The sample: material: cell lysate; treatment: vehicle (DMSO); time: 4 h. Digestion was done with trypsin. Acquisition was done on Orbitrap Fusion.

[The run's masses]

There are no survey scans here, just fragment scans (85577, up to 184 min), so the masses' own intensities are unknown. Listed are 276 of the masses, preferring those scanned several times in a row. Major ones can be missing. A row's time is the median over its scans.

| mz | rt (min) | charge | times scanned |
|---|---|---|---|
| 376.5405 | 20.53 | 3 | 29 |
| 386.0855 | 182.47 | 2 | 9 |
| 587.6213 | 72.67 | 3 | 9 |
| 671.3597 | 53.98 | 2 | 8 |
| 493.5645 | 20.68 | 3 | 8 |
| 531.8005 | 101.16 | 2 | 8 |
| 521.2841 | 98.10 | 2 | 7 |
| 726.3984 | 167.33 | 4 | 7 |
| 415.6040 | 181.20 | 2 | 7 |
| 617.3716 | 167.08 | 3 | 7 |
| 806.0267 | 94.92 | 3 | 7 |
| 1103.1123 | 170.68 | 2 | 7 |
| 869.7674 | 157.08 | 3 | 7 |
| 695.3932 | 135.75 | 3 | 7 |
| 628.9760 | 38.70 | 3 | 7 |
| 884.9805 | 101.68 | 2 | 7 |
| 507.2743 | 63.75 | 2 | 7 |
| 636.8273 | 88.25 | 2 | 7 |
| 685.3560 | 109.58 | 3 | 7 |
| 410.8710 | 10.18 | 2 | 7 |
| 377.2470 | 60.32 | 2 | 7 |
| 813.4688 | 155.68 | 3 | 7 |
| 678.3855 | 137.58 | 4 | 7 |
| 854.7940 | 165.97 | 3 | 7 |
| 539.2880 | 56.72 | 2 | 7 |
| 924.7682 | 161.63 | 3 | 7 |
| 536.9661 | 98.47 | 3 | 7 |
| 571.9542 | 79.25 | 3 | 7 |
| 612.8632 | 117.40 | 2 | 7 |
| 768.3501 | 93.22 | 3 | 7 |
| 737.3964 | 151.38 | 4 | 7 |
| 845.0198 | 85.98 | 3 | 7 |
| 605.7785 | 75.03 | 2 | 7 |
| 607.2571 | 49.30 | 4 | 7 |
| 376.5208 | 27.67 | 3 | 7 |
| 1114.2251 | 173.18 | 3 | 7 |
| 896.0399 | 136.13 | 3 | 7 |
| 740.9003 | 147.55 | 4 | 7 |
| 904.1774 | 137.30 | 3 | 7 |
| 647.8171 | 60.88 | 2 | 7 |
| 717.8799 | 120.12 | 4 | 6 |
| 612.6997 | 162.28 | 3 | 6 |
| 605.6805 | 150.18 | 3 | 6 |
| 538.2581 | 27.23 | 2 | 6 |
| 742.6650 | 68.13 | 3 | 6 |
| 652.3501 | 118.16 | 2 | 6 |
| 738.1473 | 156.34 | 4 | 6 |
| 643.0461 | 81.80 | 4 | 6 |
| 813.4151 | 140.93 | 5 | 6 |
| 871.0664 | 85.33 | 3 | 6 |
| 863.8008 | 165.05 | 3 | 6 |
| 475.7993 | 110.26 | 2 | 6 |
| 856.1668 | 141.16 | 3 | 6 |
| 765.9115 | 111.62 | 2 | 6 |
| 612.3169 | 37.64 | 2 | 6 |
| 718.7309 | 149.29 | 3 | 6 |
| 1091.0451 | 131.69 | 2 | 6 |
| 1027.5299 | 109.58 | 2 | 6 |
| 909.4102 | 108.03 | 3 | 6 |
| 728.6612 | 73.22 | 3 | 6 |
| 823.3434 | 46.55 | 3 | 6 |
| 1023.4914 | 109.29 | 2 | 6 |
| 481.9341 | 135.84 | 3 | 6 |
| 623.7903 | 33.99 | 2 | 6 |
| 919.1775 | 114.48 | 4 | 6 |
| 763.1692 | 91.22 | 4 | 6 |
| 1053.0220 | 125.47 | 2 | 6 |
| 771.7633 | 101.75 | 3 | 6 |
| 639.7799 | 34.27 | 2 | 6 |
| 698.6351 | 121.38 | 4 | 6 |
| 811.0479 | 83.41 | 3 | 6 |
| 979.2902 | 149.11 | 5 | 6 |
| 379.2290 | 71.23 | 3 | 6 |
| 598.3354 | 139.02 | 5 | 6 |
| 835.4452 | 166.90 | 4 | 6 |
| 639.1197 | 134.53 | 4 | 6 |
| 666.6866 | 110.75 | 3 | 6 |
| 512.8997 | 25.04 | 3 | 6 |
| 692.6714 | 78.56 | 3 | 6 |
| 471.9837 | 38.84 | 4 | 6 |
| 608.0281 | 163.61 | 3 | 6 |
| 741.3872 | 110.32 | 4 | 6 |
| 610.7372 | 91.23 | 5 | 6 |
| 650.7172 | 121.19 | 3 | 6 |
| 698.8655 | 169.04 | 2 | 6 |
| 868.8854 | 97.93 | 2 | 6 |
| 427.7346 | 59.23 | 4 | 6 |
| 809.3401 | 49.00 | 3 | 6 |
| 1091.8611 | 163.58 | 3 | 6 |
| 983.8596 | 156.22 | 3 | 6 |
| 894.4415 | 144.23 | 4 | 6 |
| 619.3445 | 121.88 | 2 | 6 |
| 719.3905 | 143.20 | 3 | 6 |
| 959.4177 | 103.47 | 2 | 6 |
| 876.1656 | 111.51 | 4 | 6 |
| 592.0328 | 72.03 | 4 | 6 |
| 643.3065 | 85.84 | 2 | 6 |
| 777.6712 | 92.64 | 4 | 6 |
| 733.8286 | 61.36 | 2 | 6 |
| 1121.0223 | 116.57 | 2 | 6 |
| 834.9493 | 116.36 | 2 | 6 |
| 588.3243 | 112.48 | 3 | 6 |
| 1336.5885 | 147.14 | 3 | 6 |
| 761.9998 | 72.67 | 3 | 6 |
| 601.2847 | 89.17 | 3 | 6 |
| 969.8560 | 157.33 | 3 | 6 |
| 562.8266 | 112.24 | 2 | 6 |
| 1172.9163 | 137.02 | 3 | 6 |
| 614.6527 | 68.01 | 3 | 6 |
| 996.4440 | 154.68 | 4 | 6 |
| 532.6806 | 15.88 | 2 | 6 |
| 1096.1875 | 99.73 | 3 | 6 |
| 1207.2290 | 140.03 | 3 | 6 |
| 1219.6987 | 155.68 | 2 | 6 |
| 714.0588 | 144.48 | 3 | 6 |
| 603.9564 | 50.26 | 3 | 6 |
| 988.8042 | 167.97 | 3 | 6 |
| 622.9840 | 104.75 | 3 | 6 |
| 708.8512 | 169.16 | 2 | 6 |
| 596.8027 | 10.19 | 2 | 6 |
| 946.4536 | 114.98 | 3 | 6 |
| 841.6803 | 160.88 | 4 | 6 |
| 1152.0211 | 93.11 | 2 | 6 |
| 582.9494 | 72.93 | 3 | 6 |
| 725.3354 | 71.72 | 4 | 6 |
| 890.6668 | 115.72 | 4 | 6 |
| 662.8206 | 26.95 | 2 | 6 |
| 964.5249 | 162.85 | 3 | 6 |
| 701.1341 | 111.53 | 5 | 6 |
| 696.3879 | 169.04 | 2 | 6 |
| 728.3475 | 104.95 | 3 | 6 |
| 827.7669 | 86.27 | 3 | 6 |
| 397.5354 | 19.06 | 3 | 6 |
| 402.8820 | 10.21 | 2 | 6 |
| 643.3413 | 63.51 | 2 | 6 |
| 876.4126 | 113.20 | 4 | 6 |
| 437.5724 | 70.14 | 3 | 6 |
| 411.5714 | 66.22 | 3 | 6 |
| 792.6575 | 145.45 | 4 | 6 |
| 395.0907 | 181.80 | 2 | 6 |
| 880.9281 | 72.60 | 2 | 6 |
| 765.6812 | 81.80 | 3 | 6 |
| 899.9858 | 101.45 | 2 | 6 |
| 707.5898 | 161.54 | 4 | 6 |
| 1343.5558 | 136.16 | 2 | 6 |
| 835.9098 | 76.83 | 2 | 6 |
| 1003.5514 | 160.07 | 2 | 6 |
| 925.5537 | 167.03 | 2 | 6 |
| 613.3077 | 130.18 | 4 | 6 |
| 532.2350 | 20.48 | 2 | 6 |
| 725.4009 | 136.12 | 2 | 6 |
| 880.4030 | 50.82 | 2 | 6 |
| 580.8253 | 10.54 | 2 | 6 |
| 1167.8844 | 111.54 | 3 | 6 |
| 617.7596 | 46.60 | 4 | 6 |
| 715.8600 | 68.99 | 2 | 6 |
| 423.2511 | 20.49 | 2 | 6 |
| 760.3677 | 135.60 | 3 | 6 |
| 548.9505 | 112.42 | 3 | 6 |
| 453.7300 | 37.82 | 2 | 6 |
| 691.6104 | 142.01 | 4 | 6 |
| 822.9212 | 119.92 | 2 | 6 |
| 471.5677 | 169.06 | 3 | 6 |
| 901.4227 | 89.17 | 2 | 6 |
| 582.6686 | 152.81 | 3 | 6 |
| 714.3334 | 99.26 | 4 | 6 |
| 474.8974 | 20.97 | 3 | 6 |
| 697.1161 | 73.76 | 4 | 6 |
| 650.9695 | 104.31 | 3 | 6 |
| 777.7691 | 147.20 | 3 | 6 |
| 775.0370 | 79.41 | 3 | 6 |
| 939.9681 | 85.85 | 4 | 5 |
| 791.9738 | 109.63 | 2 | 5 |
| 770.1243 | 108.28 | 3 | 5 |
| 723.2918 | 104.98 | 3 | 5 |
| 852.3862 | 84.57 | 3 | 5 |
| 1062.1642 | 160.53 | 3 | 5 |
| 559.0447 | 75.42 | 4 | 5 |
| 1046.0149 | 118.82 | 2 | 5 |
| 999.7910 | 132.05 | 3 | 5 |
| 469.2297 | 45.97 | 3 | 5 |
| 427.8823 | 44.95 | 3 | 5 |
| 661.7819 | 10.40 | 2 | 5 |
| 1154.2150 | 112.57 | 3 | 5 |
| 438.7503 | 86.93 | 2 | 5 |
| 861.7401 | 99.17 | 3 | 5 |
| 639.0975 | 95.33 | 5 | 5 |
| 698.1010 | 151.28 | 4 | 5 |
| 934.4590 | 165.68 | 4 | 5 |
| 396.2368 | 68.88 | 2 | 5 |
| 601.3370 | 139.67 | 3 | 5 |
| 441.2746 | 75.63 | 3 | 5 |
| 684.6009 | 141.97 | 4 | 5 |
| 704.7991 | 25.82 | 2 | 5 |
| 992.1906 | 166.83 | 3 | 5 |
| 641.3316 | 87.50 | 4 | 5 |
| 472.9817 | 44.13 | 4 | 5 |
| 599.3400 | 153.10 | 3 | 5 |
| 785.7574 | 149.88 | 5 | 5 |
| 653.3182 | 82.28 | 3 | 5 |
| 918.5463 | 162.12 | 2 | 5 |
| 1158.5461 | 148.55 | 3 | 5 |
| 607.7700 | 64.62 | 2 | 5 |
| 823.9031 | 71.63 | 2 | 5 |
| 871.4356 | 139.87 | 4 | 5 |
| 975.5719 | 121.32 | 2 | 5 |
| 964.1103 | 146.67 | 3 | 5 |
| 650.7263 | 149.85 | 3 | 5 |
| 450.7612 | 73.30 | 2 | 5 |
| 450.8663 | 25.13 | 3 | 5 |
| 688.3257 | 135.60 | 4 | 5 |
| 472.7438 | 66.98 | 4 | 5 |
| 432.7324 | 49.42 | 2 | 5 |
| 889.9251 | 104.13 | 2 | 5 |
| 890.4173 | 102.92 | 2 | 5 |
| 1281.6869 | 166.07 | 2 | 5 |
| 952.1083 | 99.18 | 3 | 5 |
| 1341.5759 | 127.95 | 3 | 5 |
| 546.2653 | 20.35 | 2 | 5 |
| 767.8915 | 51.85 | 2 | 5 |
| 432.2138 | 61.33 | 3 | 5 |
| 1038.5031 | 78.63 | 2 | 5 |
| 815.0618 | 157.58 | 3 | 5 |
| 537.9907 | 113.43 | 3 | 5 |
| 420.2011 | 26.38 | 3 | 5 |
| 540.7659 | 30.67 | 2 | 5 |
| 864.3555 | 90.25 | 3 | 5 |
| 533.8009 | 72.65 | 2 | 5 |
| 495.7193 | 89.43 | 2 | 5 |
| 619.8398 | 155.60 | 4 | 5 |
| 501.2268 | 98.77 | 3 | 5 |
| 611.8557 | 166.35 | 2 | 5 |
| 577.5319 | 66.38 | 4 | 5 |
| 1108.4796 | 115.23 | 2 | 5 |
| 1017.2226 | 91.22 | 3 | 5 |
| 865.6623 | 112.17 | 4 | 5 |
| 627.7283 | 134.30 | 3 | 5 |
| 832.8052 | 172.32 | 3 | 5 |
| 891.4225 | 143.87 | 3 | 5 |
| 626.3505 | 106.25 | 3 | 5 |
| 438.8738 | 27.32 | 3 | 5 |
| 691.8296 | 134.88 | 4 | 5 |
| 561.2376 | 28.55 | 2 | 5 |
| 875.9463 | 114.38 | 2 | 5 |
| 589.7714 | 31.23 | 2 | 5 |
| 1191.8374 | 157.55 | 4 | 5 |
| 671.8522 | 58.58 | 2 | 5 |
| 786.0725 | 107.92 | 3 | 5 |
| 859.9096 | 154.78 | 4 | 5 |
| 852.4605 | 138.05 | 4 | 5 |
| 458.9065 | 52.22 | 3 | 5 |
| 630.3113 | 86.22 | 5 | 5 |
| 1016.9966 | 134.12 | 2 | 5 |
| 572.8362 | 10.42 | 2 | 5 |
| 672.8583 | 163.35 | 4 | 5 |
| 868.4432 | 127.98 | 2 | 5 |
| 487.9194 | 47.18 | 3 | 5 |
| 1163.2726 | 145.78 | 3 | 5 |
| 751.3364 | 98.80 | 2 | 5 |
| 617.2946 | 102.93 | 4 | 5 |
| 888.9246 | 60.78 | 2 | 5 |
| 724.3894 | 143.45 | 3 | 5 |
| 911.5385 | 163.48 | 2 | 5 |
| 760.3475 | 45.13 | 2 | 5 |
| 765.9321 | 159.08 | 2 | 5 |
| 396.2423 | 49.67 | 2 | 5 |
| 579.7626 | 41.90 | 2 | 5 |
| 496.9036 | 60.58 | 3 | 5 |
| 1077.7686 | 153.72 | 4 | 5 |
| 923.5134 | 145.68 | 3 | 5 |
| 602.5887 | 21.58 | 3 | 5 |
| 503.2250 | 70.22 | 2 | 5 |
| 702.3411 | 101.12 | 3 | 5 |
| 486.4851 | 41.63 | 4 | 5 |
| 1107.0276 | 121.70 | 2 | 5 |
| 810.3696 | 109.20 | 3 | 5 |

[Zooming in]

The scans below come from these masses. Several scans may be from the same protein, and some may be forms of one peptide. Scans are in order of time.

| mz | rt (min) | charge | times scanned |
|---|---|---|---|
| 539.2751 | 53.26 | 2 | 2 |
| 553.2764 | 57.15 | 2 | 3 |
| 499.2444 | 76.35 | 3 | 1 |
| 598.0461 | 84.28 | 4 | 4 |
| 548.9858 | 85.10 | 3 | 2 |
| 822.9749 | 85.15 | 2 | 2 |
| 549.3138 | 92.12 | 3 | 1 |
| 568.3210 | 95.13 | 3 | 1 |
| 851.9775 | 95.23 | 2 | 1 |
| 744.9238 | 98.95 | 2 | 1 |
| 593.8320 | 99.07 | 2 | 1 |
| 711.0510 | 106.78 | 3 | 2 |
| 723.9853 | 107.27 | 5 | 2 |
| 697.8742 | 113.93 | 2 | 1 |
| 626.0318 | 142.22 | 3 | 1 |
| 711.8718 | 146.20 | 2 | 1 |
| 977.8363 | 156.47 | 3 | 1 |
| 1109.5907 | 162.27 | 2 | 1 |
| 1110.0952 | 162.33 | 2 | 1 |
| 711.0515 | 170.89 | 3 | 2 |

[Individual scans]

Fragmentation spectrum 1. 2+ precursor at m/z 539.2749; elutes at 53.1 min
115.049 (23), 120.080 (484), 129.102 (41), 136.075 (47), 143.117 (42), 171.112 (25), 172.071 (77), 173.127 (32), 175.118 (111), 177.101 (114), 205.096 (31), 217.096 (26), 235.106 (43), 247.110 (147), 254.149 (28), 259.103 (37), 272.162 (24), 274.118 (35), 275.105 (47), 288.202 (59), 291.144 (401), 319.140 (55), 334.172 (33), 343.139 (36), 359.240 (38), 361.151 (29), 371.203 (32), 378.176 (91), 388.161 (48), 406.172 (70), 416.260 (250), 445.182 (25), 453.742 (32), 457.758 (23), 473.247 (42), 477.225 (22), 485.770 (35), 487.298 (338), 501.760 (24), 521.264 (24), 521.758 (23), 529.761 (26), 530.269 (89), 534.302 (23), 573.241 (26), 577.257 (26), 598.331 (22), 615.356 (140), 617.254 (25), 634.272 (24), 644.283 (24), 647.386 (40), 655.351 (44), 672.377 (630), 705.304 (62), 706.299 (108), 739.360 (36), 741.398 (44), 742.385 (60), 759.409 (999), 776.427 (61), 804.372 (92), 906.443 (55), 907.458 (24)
Marked peaks:
175.12 → y1 +R
288.20 → y2 +I
359.24 → y3 +A
416.26 → y4 +G
487.30 → y5 +A
615.36 → y6 +Q
672.38 → y7 +G
759.41 → y8 +S
453.74 → y9(2+) +F
115.05 → b2 +GG
172.07 → b3 +G
319.14 → b4 +F
406.17 → b5 +S
598.33 → y6-17
655.35 → y7-17
741.40 → y8-18
742.39 → y8-17
371.20 → y8-18(2+)
473.25 → y10-18(2+)
501.76 → y11-18(2+)
388.16 → b5-18
445.18 → b6-18
573.24 → b7-18
644.28 → b8-18
291.14 → a4
378.18 → a5
530.27 → prec-18(2+)
177.10 → internal GF-28
205.10 → internal GF
217.10 → internal FS-18
235.11 → internal FS
120.08 → Imm-F
Sequence: GGGFSGQAGAIR [0.99]

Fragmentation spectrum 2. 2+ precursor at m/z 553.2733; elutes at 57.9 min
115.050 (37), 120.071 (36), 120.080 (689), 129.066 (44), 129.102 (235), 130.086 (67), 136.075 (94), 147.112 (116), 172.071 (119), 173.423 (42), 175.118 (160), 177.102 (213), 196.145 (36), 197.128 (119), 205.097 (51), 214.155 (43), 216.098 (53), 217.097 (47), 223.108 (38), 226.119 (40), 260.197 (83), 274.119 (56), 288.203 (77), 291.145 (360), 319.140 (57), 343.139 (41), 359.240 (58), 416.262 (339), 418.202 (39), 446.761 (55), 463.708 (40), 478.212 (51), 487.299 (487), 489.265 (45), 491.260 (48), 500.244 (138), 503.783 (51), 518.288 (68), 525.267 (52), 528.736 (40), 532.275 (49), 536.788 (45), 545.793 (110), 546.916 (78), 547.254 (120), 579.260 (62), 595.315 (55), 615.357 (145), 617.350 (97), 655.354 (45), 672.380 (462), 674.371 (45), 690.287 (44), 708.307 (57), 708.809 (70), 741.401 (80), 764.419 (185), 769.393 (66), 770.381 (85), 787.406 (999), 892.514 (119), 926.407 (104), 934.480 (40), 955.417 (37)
Relative to scan 1, this peptide measures about 28.00 Da heavier. Shared peaks include that scan's b4, y1, y2, y3, y4, y5, y6 and y7. Moved by the same mass: that scan's y8 to 787.41.
Marked peaks:
175.12 → y1 +R
288.20 → y2 +I
359.24 → y3 +A
416.26 → y4 +G
487.30 → y5 +A
615.36 → y6 +Q
672.38 → y7 +G
787.41 → y8 +S[+27.9949]
934.48 → y9 +F
115.05 → b2 +GG
172.07 → b3 +G
319.14 → b4 +F
690.29 → b8
655.35 → y7-17
769.39 → y8-18
770.38 → y8-17
291.15 → a4
129.07 → internal AG
177.10 → internal GF-28
205.10 → internal GF
120.08 → Imm-F
Sequence: GGGFS[+27.9949]GQAGAIR [0.90]

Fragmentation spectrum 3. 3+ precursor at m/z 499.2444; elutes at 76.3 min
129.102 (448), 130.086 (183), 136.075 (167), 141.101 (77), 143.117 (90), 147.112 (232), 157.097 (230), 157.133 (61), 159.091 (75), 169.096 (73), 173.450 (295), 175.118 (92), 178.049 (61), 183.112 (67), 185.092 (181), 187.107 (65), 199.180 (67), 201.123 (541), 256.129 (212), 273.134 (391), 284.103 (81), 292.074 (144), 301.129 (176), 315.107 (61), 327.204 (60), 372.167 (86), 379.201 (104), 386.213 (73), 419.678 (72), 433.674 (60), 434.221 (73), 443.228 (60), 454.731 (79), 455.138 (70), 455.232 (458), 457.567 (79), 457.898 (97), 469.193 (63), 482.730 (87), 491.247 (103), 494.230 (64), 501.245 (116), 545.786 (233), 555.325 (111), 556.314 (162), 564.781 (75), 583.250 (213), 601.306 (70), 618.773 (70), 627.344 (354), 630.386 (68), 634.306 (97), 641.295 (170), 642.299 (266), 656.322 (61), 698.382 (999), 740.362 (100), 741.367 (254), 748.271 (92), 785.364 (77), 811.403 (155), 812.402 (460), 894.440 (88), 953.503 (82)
Marked peaks: -
Sequence: unknown
Part of the spectrum fits: SPAVFDMTK (2+, m/z 498.25): y1 147.11, b2 185.09, b3 256.13, y3 379.20, y4 494.23, y5 641.30, y6 740.36, y7 811.40

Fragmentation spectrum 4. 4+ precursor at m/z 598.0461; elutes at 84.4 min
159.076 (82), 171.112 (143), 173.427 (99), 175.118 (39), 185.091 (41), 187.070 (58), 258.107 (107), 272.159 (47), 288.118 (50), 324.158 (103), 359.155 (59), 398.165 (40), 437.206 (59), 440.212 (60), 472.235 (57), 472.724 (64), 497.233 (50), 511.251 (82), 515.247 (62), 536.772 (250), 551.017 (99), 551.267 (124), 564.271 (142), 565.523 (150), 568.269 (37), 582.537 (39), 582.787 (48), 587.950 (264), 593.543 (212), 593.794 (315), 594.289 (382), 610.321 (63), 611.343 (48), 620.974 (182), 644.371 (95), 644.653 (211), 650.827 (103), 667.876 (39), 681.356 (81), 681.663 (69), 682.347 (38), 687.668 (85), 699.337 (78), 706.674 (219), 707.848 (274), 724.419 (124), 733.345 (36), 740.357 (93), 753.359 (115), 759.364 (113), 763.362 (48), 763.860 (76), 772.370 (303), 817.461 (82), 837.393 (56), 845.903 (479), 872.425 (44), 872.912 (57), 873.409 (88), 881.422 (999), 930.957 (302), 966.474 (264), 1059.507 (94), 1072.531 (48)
Marked peaks: -
Sequence: no peptide assigned

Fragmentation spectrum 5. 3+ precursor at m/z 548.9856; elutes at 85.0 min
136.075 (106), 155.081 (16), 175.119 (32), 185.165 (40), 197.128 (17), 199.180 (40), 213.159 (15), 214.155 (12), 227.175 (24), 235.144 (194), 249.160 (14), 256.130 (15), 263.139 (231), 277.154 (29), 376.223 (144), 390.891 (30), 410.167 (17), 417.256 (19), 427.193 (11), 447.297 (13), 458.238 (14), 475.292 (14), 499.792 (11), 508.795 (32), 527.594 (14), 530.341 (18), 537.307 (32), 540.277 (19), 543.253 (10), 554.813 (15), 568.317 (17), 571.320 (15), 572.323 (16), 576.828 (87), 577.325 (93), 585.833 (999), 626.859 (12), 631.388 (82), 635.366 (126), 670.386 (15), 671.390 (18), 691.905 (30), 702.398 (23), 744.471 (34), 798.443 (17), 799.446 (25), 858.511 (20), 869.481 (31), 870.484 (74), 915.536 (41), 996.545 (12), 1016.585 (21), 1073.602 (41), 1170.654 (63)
Marked peaks:
175.12 → y1 +R
417.26 → y3 +NK
530.34 → y4 +I
631.39 → y5 +T
744.47 → y6 +I
858.51 → y7 +N
915.54 → y8 +G
1016.59 → y9 +T
508.80 → y9(2+)
1073.60 → y10 +G
537.31 → y10(2+)
1170.65 → y11 +P
585.83 → y11(2+)
635.37 → y12(2+) +V
691.91 → y13(2+) +L
263.14 → b2 +VY
376.22 → b3 +L
475.29 → b4 +V
499.79 → y9-18(2+)
576.83 → y11-18(2+)
577.33 → y11-17(2+)
626.86 → y12-17(2+)
996.55 → b10-18
235.14 → a2
447.30 → a4
155.08 → internal PG
185.17 → internal LV-28
197.13 → internal VP
213.16 → internal LV
249.16 → internal YL-28
256.13 → internal PGT
277.15 → internal YL
427.19 → internal PGTGN
540.28 → internal PGTGNI
136.08 → Imm-Y
Sequence: VYLVPGTGNITINKR [0.99]

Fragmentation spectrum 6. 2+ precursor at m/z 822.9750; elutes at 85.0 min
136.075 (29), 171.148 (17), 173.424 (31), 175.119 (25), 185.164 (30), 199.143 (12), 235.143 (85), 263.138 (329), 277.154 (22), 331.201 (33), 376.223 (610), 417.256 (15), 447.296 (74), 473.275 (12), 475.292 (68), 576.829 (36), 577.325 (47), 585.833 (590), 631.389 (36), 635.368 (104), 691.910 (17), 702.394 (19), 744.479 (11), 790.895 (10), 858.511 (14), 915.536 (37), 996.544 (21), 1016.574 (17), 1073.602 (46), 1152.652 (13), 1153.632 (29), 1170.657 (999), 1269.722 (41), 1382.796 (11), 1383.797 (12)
Same neutral mass as scan 5, at another charge and at about the same time. Shared peaks include that scan's y7, y8, y9, y10, y11, y11(2+), y12(2+) and y13(2+).
Marked peaks:
175.12 → y1 +R
417.26 → y3 +NK
631.39 → y5 +TI
744.48 → y6 +I
858.51 → y7 +N
915.54 → y8 +G
1016.57 → y9 +T
1073.60 → y10 +G
1170.66 → y11 +P
585.83 → y11(2+)
1269.72 → y12 +V
635.37 → y12(2+)
1382.80 → y13 +L
691.91 → y13(2+)
263.14 → b2 +VY
376.22 → b3 +L
475.29 → b4 +V
1152.65 → y11-18
1153.63 → y11-17
576.83 → y11-18(2+)
577.33 → y11-17(2+)
996.54 → b10-18
235.14 → a2
447.30 → a4
277.15 → internal YL
473.28 → internal YLVP
136.08 → Imm-Y
1383.80 → y13 M+1
Sequence: VYLVPGTGNITINKR [0.99]

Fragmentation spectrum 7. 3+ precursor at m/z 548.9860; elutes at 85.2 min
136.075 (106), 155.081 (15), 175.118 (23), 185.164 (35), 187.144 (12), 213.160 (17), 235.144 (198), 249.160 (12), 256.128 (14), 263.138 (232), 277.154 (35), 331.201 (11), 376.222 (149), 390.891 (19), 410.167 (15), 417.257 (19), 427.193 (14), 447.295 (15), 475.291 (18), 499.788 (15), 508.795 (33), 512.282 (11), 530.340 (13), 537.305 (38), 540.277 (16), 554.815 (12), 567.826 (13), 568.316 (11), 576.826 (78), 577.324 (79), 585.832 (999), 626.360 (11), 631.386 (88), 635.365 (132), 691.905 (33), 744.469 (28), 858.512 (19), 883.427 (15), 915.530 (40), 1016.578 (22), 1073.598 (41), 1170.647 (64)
The same neutral mass as scan 6, in a different charge state and at about the same time. Shared peaks include scan 6's y7, y8, y9, y10, y11, y11(2+), y12(2+) and y13(2+).
Marked peaks:
175.12 → y1 +R
417.26 → y3 +NK
530.34 → y4 +I
631.39 → y5 +T
744.47 → y6 +I
858.51 → y7 +N
915.53 → y8 +G
1016.58 → y9 +T
508.80 → y9(2+)
1073.60 → y10 +G
537.31 → y10(2+)
1170.65 → y11 +P
585.83 → y11(2+)
635.37 → y12(2+) +V
691.91 → y13(2+) +L
263.14 → b2 +VY
376.22 → b3 +L
475.29 → b4 +V
499.79 → y9-18(2+)
576.83 → y11-18(2+)
577.32 → y11-17(2+)
626.36 → y12-18(2+)
235.14 → a2
447.30 → a4
155.08 → internal PG
185.16 → internal LV-28
213.16 → internal LV
249.16 → internal YL-28
256.13 → internal PGT
277.15 → internal YL
427.19 → internal PGTGN
540.28 → internal PGTGNI
136.08 → Imm-Y
Sequence: VYLVPGTGNITINKR [0.99]

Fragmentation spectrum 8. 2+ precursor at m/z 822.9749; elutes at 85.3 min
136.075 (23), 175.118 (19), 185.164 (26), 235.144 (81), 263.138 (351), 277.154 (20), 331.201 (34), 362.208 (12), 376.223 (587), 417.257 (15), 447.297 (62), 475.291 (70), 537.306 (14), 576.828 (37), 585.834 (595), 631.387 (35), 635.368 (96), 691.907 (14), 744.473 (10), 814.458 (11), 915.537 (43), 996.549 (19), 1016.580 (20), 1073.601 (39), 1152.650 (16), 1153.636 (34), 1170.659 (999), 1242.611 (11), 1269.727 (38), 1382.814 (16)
The same precursor as scan 6 and at about the same time. The peaks in common include scan 6's y9, y10, y11, y11(2+), y12, y12(2+), y13 and y13(2+).
Marked peaks:
175.12 → y1 +R
417.26 → y3 +NK
631.39 → y5 +TI
744.47 → y6 +I
915.54 → y8 +GN
1016.58 → y9 +T
1073.60 → y10 +G
537.31 → y10(2+)
1170.66 → y11 +P
585.83 → y11(2+)
1269.73 → y12 +V
635.37 → y12(2+)
1382.81 → y13 +L
691.91 → y13(2+)
263.14 → b2 +VY
376.22 → b3 +L
475.29 → b4 +V
1152.65 → y11-18
1153.64 → y11-17
576.83 → y11-18(2+)
996.55 → b10-18
235.14 → a2
447.30 → a4
814.46 → prec-17(2+)
277.15 → internal YL
136.08 → Imm-Y
Sequence: VYLVPGTGNITINKR [0.99]

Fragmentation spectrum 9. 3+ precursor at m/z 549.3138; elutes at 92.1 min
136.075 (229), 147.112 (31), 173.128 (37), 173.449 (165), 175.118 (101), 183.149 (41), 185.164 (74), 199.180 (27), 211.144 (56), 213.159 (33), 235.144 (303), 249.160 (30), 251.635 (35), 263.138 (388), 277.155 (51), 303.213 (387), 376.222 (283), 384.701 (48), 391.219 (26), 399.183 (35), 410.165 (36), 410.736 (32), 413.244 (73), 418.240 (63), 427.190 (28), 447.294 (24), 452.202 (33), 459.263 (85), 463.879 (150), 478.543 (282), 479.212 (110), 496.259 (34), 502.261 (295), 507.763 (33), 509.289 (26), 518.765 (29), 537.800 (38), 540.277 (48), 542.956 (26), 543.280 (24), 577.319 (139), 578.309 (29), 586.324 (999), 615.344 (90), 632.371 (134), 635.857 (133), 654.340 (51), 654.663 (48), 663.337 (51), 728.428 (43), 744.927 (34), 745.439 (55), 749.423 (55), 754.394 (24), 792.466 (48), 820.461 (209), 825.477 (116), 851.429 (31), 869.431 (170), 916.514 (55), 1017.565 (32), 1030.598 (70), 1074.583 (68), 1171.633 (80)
Relative to scan 7, this peptide measures about 0.98 Da heavier. Shared peaks include scan 7's b2, b3 and y1. Shifted by that mass, divided by the ion's charge: that scan's y3 to 418.24, y5 to 632.37, y8 to 916.51, y9 to 1017.57, y9(2+) to 509.29.
Marked peaks:
175.12 → y1 +R
303.21 → y2 +K
418.24 → y3 +N[+0.9840]
632.37 → y5 +TI
916.51 → y8 +GNI
1017.57 → y9 +T
509.29 → y9(2+)
1074.58 → y10 +G
537.80 → y10(2+)
1171.63 → y11 +P
586.32 → y11(2+)
635.86 → y12(2+) +V
263.14 → b2 +VY
376.22 → b3 +L
615.34 → y5-17
728.43 → y6-17
577.32 → y11-18(2+)
235.14 → a2
185.16 → internal LV-28
213.16 → internal LV
249.16 → internal YL-28
277.16 → internal YL
427.19 → internal PGTGN
540.28 → internal PGTGNI
136.08 → Imm-Y
Sequence: VYLVPGTGNITIN[+0.9840]KR [0.99]

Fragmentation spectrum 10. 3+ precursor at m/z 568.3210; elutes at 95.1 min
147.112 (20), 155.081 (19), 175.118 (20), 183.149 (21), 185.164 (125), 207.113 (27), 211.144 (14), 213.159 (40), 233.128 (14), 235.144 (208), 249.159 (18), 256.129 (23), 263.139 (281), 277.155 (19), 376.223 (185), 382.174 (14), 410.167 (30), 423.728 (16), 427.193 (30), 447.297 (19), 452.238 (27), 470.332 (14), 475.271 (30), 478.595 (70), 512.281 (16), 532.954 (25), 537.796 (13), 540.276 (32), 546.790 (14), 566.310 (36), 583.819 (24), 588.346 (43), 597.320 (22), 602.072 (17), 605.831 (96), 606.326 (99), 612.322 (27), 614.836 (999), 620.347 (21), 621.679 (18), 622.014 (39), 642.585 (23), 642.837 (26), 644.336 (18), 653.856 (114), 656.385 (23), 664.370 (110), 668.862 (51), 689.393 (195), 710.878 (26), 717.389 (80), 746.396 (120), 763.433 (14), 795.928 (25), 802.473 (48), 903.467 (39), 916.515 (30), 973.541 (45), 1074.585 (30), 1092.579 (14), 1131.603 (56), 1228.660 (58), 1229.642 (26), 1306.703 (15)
Relative to scan 7, the neutral mass is about 58.01 Da heavier. The peaks in common include scan 7's b2, b3 and y1. Moved by the same mass: that scan's y4 to 588.35, y5 to 689.39, y6 to 802.47, y7 to 916.52, y8 to 973.54.
Marked peaks:
175.12 → y1 +R
588.35 → y4 +INK[+58.0055]
689.39 → y5 +T
802.47 → y6 +I
916.52 → y7 +N
973.54 → y8 +G
1074.59 → y9 +T
537.80 → y9(2+)
1131.60 → y10 +G
566.31 → y10(2+)
1228.66 → y11 +P
614.84 → y11(2+)
664.37 → y12(2+) +V
263.14 → b2 +VY
376.22 → b3 +L
605.83 → y11-18(2+)
606.33 → y11-17(2+)
235.14 → a2
155.08 → internal PG
185.16 → internal LV-28
213.16 → internal LV
249.16 → internal YL-28
256.13 → internal PGT
277.16 → internal YL
427.19 → internal PGTGN
540.28 → internal PGTGNI
Sequence: VYLVPGTGNITINK[+58.0055]R [0.70]; else something unlisted [0.30]

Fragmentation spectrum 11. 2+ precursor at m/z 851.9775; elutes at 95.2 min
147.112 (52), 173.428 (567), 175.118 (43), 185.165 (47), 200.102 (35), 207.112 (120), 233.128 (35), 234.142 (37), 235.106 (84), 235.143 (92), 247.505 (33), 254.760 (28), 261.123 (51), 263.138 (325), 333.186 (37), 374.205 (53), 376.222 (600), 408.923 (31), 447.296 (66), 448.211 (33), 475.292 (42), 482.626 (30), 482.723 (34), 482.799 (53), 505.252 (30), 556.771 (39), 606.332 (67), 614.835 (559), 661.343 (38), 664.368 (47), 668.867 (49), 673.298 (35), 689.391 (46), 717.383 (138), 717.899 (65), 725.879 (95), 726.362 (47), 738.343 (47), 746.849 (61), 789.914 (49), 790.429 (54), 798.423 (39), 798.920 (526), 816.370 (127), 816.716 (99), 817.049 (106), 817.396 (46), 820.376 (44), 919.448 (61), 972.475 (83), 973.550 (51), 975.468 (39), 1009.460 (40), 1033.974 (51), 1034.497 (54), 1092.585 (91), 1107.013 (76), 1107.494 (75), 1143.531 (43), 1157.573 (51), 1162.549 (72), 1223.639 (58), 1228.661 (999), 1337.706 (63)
Marked peaks:
175.12 → y1 +R
689.39 → y5
1228.66 → y11
614.84 → y11(2+)
664.37 → y12(2+) +V
263.14 → b2 +VY
376.22 → b3 +L
475.29 → b4 +V
235.14 → a2
447.30 → a4
Sequence: VYLVPGTGNITINK[+58.0055]R [0.35]; else something unlisted [0.65]

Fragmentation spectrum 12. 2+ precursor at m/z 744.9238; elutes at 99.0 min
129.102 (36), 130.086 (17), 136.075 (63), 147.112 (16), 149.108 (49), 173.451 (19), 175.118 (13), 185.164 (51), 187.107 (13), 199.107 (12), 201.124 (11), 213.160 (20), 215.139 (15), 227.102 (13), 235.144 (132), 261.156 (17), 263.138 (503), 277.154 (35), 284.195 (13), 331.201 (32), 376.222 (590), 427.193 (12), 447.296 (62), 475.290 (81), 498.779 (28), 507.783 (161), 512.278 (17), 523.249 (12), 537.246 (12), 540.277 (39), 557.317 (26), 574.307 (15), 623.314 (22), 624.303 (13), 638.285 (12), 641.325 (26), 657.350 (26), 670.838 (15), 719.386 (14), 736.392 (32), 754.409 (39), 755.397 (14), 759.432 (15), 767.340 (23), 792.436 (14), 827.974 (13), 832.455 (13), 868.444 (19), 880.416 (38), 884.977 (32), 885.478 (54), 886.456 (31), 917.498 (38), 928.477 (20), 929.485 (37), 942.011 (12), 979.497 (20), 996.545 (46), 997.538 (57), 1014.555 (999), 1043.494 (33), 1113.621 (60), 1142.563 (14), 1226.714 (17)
Compared with scan 5, the neutral mass is about 156.10 Da lighter. Recurring here: scan 5's b2, b3 and b4. Moved by the same mass, divided by the ion's charge: scan 5's y3 to 261.16 (y2 here), y8 to 759.43 (y7 here), y10 to 917.50 (y9 here), y11(2+) to 507.78 (y10(2+) here), y12(2+) to 557.32 (y11(2+) here).
Marked peaks:
147.11 → y1 +K
261.16 → y2 +N
759.43 → y7
917.50 → y9 +GT
507.78 → y10(2+) +P
1113.62 → y11 +V
557.32 → y11(2+)
1226.71 → y12 +L
263.14 → b2 +VY
376.22 → b3 +L
475.29 → b4 +V
1014.56 → b10
129.10 → y1-18
130.09 → y1-17
498.78 → y10-18(2+)
996.55 → b10-18
997.54 → b10-17
235.14 → a2
447.30 → a4
185.16 → internal LV-28
213.16 → internal LV
215.14 → internal IT
277.15 → internal YL
427.19 → internal PGTGN
540.28 → internal PGTGNI
136.08 → Imm-Y
Sequence: VYLVPGTGNITINK [0.99]

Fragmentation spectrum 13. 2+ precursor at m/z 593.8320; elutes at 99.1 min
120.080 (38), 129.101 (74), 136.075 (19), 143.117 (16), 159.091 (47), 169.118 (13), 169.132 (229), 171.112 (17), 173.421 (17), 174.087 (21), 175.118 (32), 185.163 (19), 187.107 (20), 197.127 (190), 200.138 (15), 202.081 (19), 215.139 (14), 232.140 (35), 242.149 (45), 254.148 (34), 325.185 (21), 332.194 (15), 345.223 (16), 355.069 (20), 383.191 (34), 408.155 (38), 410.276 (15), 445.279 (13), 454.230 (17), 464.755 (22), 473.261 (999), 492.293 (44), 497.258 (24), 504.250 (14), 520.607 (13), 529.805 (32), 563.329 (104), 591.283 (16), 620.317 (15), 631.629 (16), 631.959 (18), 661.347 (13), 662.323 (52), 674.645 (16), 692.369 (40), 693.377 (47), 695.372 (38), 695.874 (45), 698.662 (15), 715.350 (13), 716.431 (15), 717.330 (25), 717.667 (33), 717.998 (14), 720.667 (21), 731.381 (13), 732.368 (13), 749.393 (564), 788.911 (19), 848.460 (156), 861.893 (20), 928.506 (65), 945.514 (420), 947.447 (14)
Marked peaks:
175.12 → y1 +R
232.14 → y2 +G
345.22 → y3 +I
492.29 → y4 +F
563.33 → y5 +A
692.37 → y6 +E
749.39 → y7 +G
848.46 → y8 +V
945.51 → y9 +P
473.26 → y9(2+)
529.81 → y10(2+) +I
242.15 → b3 +AGI
695.37 → b8
731.38 → y7-18
732.37 → y7-17
143.12 → internal GI-28
169.13 → internal PV-28
171.11 → internal GI
197.13 → internal PV
254.15 → internal PVG
332.19 → internal AFI
383.19 → internal PVGE
454.23 → internal PVGEA
120.08 → Imm-F
Sequence: AGIPVGEAFIGR [0.99]

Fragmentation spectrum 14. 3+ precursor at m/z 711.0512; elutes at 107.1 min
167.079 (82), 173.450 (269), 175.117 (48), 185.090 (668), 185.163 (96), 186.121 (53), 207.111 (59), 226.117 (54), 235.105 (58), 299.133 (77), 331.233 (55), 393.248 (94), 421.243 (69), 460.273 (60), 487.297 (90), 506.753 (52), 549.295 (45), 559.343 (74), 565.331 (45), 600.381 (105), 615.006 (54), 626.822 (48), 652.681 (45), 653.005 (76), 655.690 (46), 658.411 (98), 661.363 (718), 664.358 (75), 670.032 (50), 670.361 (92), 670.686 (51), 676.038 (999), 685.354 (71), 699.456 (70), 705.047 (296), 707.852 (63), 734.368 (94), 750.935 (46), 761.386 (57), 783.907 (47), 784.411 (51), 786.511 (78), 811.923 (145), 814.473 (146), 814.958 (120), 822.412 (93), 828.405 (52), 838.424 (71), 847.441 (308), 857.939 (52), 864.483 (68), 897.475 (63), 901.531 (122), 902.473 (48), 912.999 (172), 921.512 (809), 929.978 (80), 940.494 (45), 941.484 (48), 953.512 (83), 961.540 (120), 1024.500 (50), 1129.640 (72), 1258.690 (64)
Marked peaks:
175.12 → y1 +R
487.30 → y4 +VNV
600.38 → y5 +L
699.46 → y6 +V
814.47 → y7 +D
961.54 → y8 +F
761.39 → y13(2+)
811.92 → y14(2+) +T
847.44 → y15(2+) +A
953.51 → y17(2+) +LV
226.12 → b2 +QP
838.42 → y15-18(2+)
421.24 → b4-17
1024.50 → b10-18
707.85 → b13-18(2+)
705.05 → prec-18(3+)
Sequence: QPLVATETSDKFDVLVNVR [0.99]

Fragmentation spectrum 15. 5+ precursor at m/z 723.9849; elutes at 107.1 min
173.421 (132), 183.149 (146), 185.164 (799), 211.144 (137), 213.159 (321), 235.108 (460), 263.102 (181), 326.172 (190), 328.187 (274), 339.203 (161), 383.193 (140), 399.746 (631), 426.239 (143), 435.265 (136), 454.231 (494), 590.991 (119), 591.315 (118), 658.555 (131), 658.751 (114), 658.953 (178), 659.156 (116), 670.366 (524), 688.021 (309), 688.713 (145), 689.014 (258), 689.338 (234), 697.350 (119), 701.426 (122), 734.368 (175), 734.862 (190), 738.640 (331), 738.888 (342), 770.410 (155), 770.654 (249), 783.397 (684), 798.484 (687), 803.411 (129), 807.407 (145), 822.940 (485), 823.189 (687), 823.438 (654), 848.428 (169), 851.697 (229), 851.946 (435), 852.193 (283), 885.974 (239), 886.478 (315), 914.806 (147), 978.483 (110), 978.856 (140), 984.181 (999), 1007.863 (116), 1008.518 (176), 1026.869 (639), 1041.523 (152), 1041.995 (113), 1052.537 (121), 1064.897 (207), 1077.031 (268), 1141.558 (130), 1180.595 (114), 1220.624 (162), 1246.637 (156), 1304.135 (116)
Marked peaks:
701.43 → y6
798.48 → y7 +P
399.75 → y7(2+)
435.27 → y8(2+) +A
885.97 → y15(2+)
590.99 → y15(3+)
1220.62 → y22(2+)
984.18 → y27(3+)
1007.86 → y28(3+) +A
1026.87 → y29(3+) +G
658.56 → y31(5+) +PL
213.16 → b2 +VI
328.19 → b3 +D
185.16 → a2
326.17 → internal IDP
339.20 → internal PLGA
383.19 → internal DPLG
454.23 → internal PIEN
658.75 → y31(5+) M+1
658.95 → y31(5+) M+2
659.16 → y31(5+) M+3
886.48 → y15(2+) M+1
Sequence: VIDPLGAPIDGKGPIASEDYRPIENEAPGIIDRK [0.90]

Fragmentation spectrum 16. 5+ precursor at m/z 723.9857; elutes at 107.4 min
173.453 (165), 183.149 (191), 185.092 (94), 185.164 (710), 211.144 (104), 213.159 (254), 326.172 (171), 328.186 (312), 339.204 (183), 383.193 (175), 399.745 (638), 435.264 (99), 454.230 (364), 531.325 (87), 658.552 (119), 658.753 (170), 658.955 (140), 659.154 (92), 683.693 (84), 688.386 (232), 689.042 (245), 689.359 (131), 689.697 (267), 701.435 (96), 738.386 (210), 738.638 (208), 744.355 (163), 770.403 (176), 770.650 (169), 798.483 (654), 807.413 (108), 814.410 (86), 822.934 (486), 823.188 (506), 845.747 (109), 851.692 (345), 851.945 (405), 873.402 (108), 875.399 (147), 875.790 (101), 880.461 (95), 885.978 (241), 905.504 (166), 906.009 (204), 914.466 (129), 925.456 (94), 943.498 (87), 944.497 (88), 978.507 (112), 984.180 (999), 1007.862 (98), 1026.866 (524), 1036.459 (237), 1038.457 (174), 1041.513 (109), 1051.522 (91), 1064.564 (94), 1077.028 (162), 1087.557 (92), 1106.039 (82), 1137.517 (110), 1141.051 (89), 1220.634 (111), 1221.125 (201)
Same precursor as scan 15 and at about the same time. Shared peaks include that scan's y7(2+), y8(2+), y15(2+), y22(2+), y27(3+), y28(3+), y29(3+) and y31(5+).
Marked peaks:
531.33 → y4
701.44 → y6 +GI
798.48 → y7 +P
399.75 → y7(2+)
435.26 → y8(2+) +A
885.98 → y15(2+)
943.50 → y16(2+) +D
1051.52 → y18(2+) +SE
1220.63 → y22(2+)
875.79 → y24(3+) +GK
984.18 → y27(3+) +PID
1007.86 → y28(3+) +A
1026.87 → y29(3+) +G
1064.56 → y30(3+) +L
658.55 → y31(5+) +P
213.16 → b2 +VI
328.19 → b3 +D
185.16 → a2
326.17 → internal IDP
339.20 → internal PLGA
383.19 → internal DPLG
454.23 → internal PIEN
658.75 → y31(5+) M+1
658.96 → y31(5+) M+2
659.15 → y31(5+) M+3
1221.13 → y22(2+) M+1
Sequence: VIDPLGAPIDGKGPIASEDYRPIENEAPGIIDRK [0.90]

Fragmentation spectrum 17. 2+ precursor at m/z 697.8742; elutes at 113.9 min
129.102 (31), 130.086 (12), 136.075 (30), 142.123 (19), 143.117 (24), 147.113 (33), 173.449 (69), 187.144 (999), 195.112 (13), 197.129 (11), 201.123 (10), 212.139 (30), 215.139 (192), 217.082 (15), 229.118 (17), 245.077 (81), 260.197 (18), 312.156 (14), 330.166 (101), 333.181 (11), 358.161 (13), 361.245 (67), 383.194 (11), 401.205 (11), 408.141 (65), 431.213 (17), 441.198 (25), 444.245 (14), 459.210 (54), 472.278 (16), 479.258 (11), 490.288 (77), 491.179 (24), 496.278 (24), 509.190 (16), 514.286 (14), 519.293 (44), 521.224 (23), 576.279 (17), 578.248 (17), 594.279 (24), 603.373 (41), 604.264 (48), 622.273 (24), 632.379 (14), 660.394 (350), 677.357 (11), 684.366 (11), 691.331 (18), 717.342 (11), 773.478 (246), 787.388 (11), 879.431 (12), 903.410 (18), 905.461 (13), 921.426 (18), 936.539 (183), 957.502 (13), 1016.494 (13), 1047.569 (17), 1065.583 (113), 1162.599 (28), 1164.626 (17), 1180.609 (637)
Marked peaks:
147.11 → y1 +K
260.20 → y2 +L
361.25 → y3 +T
490.29 → y4 +E
603.37 → y5 +L
660.39 → y6 +G
773.48 → y7 +L
936.54 → y8 +Y
1065.58 → y9 +E
1180.61 → y10 +D
215.14 → b2 +TI
330.17 → b3 +D
459.21 → b4 +E
622.27 → b5 +Y
905.46 → b8 +LGL
129.10 → y1-18
130.09 → y1-17
472.28 → y4-18
1047.57 → y9-18
1162.60 → y10-18
197.13 → b2-18
312.16 → b3-18
441.20 → b4-18
604.26 → b5-18
717.34 → b6-18
1016.49 → b9-18
187.14 → a2
431.21 → a4
594.28 → a5
201.12 → internal ID-28
217.08 → internal DE-28
229.12 → internal ID
245.08 → internal DE
358.16 → internal IDE
401.21 → internal GLET
408.14 → internal DEY
521.22 → internal IDEY
136.08 → Imm-Y
Sequence: TIDEYLGLETLK [0.99]

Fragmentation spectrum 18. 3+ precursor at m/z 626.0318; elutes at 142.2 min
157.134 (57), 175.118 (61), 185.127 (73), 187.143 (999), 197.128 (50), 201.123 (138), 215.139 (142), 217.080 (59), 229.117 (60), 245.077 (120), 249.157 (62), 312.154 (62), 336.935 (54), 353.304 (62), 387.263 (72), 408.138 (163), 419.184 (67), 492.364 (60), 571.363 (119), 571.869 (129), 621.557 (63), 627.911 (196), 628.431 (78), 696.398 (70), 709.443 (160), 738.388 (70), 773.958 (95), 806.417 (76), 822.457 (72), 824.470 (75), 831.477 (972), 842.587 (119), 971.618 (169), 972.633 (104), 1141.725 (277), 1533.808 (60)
Relative to scan 17, the neutral mass is about 481.34 Da heavier. Recurring here: that scan's b2. Moved by the same mass: that scan's y3 to 842.59 (y7 here), y4 to 971.62 (y8 here), y6 to 1141.73 (y10 here).
Marked peaks:
175.12 → y1 +R
842.59 → y7
971.62 → y8 +E
1141.73 → y10 +GL
571.36 → y10(2+)
627.91 → y11(2+) +L
709.44 → y12(2+) +Y
773.96 → y13(2+) +E
831.48 → y14(2+) +D
215.14 → b2 +TI
822.46 → y14-18(2+)
197.13 → b2-18
312.15 → b3-18
187.14 → a2
201.12 → internal ID-28
217.08 → internal DE-28
229.12 → internal ID
245.08 → internal DE
408.14 → internal DEY
571.87 → y10(2+) M+1
Sequence: TIDEYLGLETLKLIVR [0.99]

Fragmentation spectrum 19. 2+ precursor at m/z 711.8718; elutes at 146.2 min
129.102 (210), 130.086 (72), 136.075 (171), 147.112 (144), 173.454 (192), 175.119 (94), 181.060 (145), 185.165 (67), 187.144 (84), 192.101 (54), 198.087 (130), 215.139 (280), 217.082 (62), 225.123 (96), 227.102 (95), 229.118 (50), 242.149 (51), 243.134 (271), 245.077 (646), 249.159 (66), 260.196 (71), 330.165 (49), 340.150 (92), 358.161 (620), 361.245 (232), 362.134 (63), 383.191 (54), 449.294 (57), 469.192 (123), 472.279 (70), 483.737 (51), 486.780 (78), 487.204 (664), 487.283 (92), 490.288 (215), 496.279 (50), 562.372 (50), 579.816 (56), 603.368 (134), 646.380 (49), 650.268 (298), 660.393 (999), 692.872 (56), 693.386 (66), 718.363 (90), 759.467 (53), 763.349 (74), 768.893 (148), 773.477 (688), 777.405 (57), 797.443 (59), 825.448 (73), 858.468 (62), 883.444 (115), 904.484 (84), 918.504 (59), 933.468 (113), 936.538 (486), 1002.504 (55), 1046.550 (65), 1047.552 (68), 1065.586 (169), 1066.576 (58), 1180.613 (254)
Relative to scan 17, this peptide measures about 28.00 Da heavier. The peaks in common include that scan's y3, y4, y5, y6, y7, y8, y9 and y10. Moved by the same mass: scan 17's b2 to 243.13, b3 to 358.16, b4 to 487.20, b5 to 650.27, b8 to 933.47.
Marked peaks:
147.11 → y1 +K
260.20 → y2 +L
361.25 → y3 +T
490.29 → y4 +E
603.37 → y5 +L
660.39 → y6 +G
773.48 → y7 +L
936.54 → y8 +Y
1065.59 → y9 +E
1180.61 → y10 +D
243.13 → b2 +[+27.9949]-TI
358.16 → b3 +D
487.20 → b4 +E
650.27 → b5 +Y
763.35 → b6 +L
933.47 → b8 +GL
129.10 → y1-18
130.09 → y1-17
472.28 → y4-18
225.12 → b2-18
340.15 → b3-18
469.19 → b4-18
215.14 → a2
330.17 → a3
217.08 → internal DE-28
229.12 → internal ID
245.08 → internal DE
136.08 → Imm-Y
Sequence: [+27.9949]-TIDEYLGLETLK [0.85]; else T[+27.9949]IDEYLGLETLK [0.05]
Localization is not certain.

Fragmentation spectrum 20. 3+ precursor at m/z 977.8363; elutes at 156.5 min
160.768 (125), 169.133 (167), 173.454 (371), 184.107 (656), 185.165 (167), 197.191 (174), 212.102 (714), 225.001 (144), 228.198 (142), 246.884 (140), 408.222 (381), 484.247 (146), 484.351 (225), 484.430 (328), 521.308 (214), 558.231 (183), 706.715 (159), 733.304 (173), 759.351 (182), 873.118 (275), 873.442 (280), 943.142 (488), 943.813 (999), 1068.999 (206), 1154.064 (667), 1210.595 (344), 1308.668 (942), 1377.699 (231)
Marked peaks: -
Sequence: no confident match

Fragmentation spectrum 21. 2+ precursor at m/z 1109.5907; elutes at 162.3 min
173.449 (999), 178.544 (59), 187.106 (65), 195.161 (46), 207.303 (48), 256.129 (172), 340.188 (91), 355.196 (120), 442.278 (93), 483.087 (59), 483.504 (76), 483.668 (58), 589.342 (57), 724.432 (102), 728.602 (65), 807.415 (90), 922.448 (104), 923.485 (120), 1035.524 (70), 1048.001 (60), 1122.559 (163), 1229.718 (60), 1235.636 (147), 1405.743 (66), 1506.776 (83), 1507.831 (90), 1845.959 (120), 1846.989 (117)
Marked peaks:
442.28 → y4
589.34 → y5 +F
807.42 → y7 +SM
922.45 → y8 +D
1035.52 → y9 +I
1122.56 → y10 +S
1235.64 → y11 +L
1405.74 → y13 +GI
1506.78 → y14 +T
1845.96 → y17 +PLE
923.49 → y17(2+)
187.11 → b2 +SV
256.13 → b3-18
355.20 → b4-18
Sequence: SVSVPLETGILSIDSMFPIGR [0.99]

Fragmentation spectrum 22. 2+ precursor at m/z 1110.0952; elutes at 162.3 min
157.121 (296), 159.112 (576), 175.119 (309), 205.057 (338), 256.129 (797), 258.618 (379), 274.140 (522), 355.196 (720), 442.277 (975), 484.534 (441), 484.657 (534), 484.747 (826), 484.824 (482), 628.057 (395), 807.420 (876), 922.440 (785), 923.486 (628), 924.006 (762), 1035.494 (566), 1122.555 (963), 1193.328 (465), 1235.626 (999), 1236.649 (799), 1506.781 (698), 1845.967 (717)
Marked peaks:
175.12 → y1 +R
442.28 → y4 +PIG
807.42 → y7 +SMF
922.44 → y8 +D
1122.56 → y10 +SI
1235.63 → y11 +L
1506.78 → y14 +TGI
1845.97 → y17 +PLE
923.49 → y17(2+)
274.14 → b3 +SVS
256.13 → b3-18
355.20 → b4-18
159.11 → a2
Sequence: SVSVPLETGILSIDSMFPIGR isolated at M+1 [0.90]

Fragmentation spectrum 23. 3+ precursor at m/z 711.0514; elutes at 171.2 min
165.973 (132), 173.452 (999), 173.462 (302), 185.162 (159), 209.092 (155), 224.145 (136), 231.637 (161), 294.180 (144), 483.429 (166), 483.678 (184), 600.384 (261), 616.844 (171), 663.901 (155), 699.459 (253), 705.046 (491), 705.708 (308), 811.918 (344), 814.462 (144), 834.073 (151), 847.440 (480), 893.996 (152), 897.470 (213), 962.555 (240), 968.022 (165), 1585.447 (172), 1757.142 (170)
The same precursor as scan 14, but 64 min later. Shared peaks include scan 14's y5, y6, y7, y14(2+) and y15(2+).
Marked peaks:
600.38 → y5
699.46 → y6 +V
814.46 → y7 +D
811.92 → y14(2+)
847.44 → y15(2+) +A
209.09 → b2-17
705.05 → prec-18(3+)
Sequence: QPLVATETSDKFDVLVNVR [0.90]

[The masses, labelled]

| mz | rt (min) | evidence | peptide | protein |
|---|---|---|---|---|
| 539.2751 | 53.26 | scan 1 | GGGFSGQAGAIR | rpsI |
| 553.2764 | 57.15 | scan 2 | GGGFS[+27.9949]GQAGAIR | rpsI |
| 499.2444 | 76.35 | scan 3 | not assigned | - |
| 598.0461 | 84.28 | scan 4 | not assigned | - |
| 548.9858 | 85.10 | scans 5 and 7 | VYLVPGTGNITINKR | rpsI |
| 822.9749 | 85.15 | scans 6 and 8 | VYLVPGTGNITINKR | rpsI |
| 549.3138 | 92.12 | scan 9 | VYLVPGTGNITIN[+0.9840]KR | rpsI |
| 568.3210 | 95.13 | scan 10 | VYLVPGTGNITINK[+58.0055]R (uncertain) | rpsI, if the peptide is right |
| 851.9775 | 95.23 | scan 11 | VYLVPGTGNITINK[+58.0055]R (only a guess) | rpsI, if the peptide is right |
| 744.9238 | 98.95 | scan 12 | VYLVPGTGNITINK | rpsI |
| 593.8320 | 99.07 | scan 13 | AGIPVGEAFIGR | atpA |
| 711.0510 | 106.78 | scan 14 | QPLVATETSDKFDVLVNVR | rpsI |
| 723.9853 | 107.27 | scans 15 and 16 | VIDPLGAPIDGKGPIASEDYRPIENEAPGIIDRK | atpA |
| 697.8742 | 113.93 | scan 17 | TIDEYLGLETLK | rpsI |
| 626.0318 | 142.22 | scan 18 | TIDEYLGLETLKLIVR | rpsI |
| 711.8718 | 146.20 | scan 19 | [+27.9949]-TIDEYLGLETLK (site uncertain) | rpsI |
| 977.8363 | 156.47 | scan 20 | not assigned | - |
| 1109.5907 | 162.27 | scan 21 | SVSVPLETGILSIDSMFPIGR | atpA |
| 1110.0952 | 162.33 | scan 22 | SVSVPLETGILSIDSMFPIGR isolated at M+1 | atpA |
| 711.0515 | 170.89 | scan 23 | QPLVATETSDKFDVLVNVR | rpsI |

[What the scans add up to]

- Scans 1, 2, 5, 6, 7, 8, 9, 12, 14, 17, 18, 19 and 23: 6 peptides of Small ribosomal subunit protein uS9 (rpsI, C0CVE1, [Clostridium] asparagiforme). These scans cover residues 25-86 of its 136 residues. Scans 10 and 11 may belong here too.
- Scans 13, 15, 16, 21 and 22: 3 peptides of ATP synthase subunit alpha (atpA, C0DBL9, [Clostridium] asparagiforme). These scans cover residues 101-167 of its 506 residues.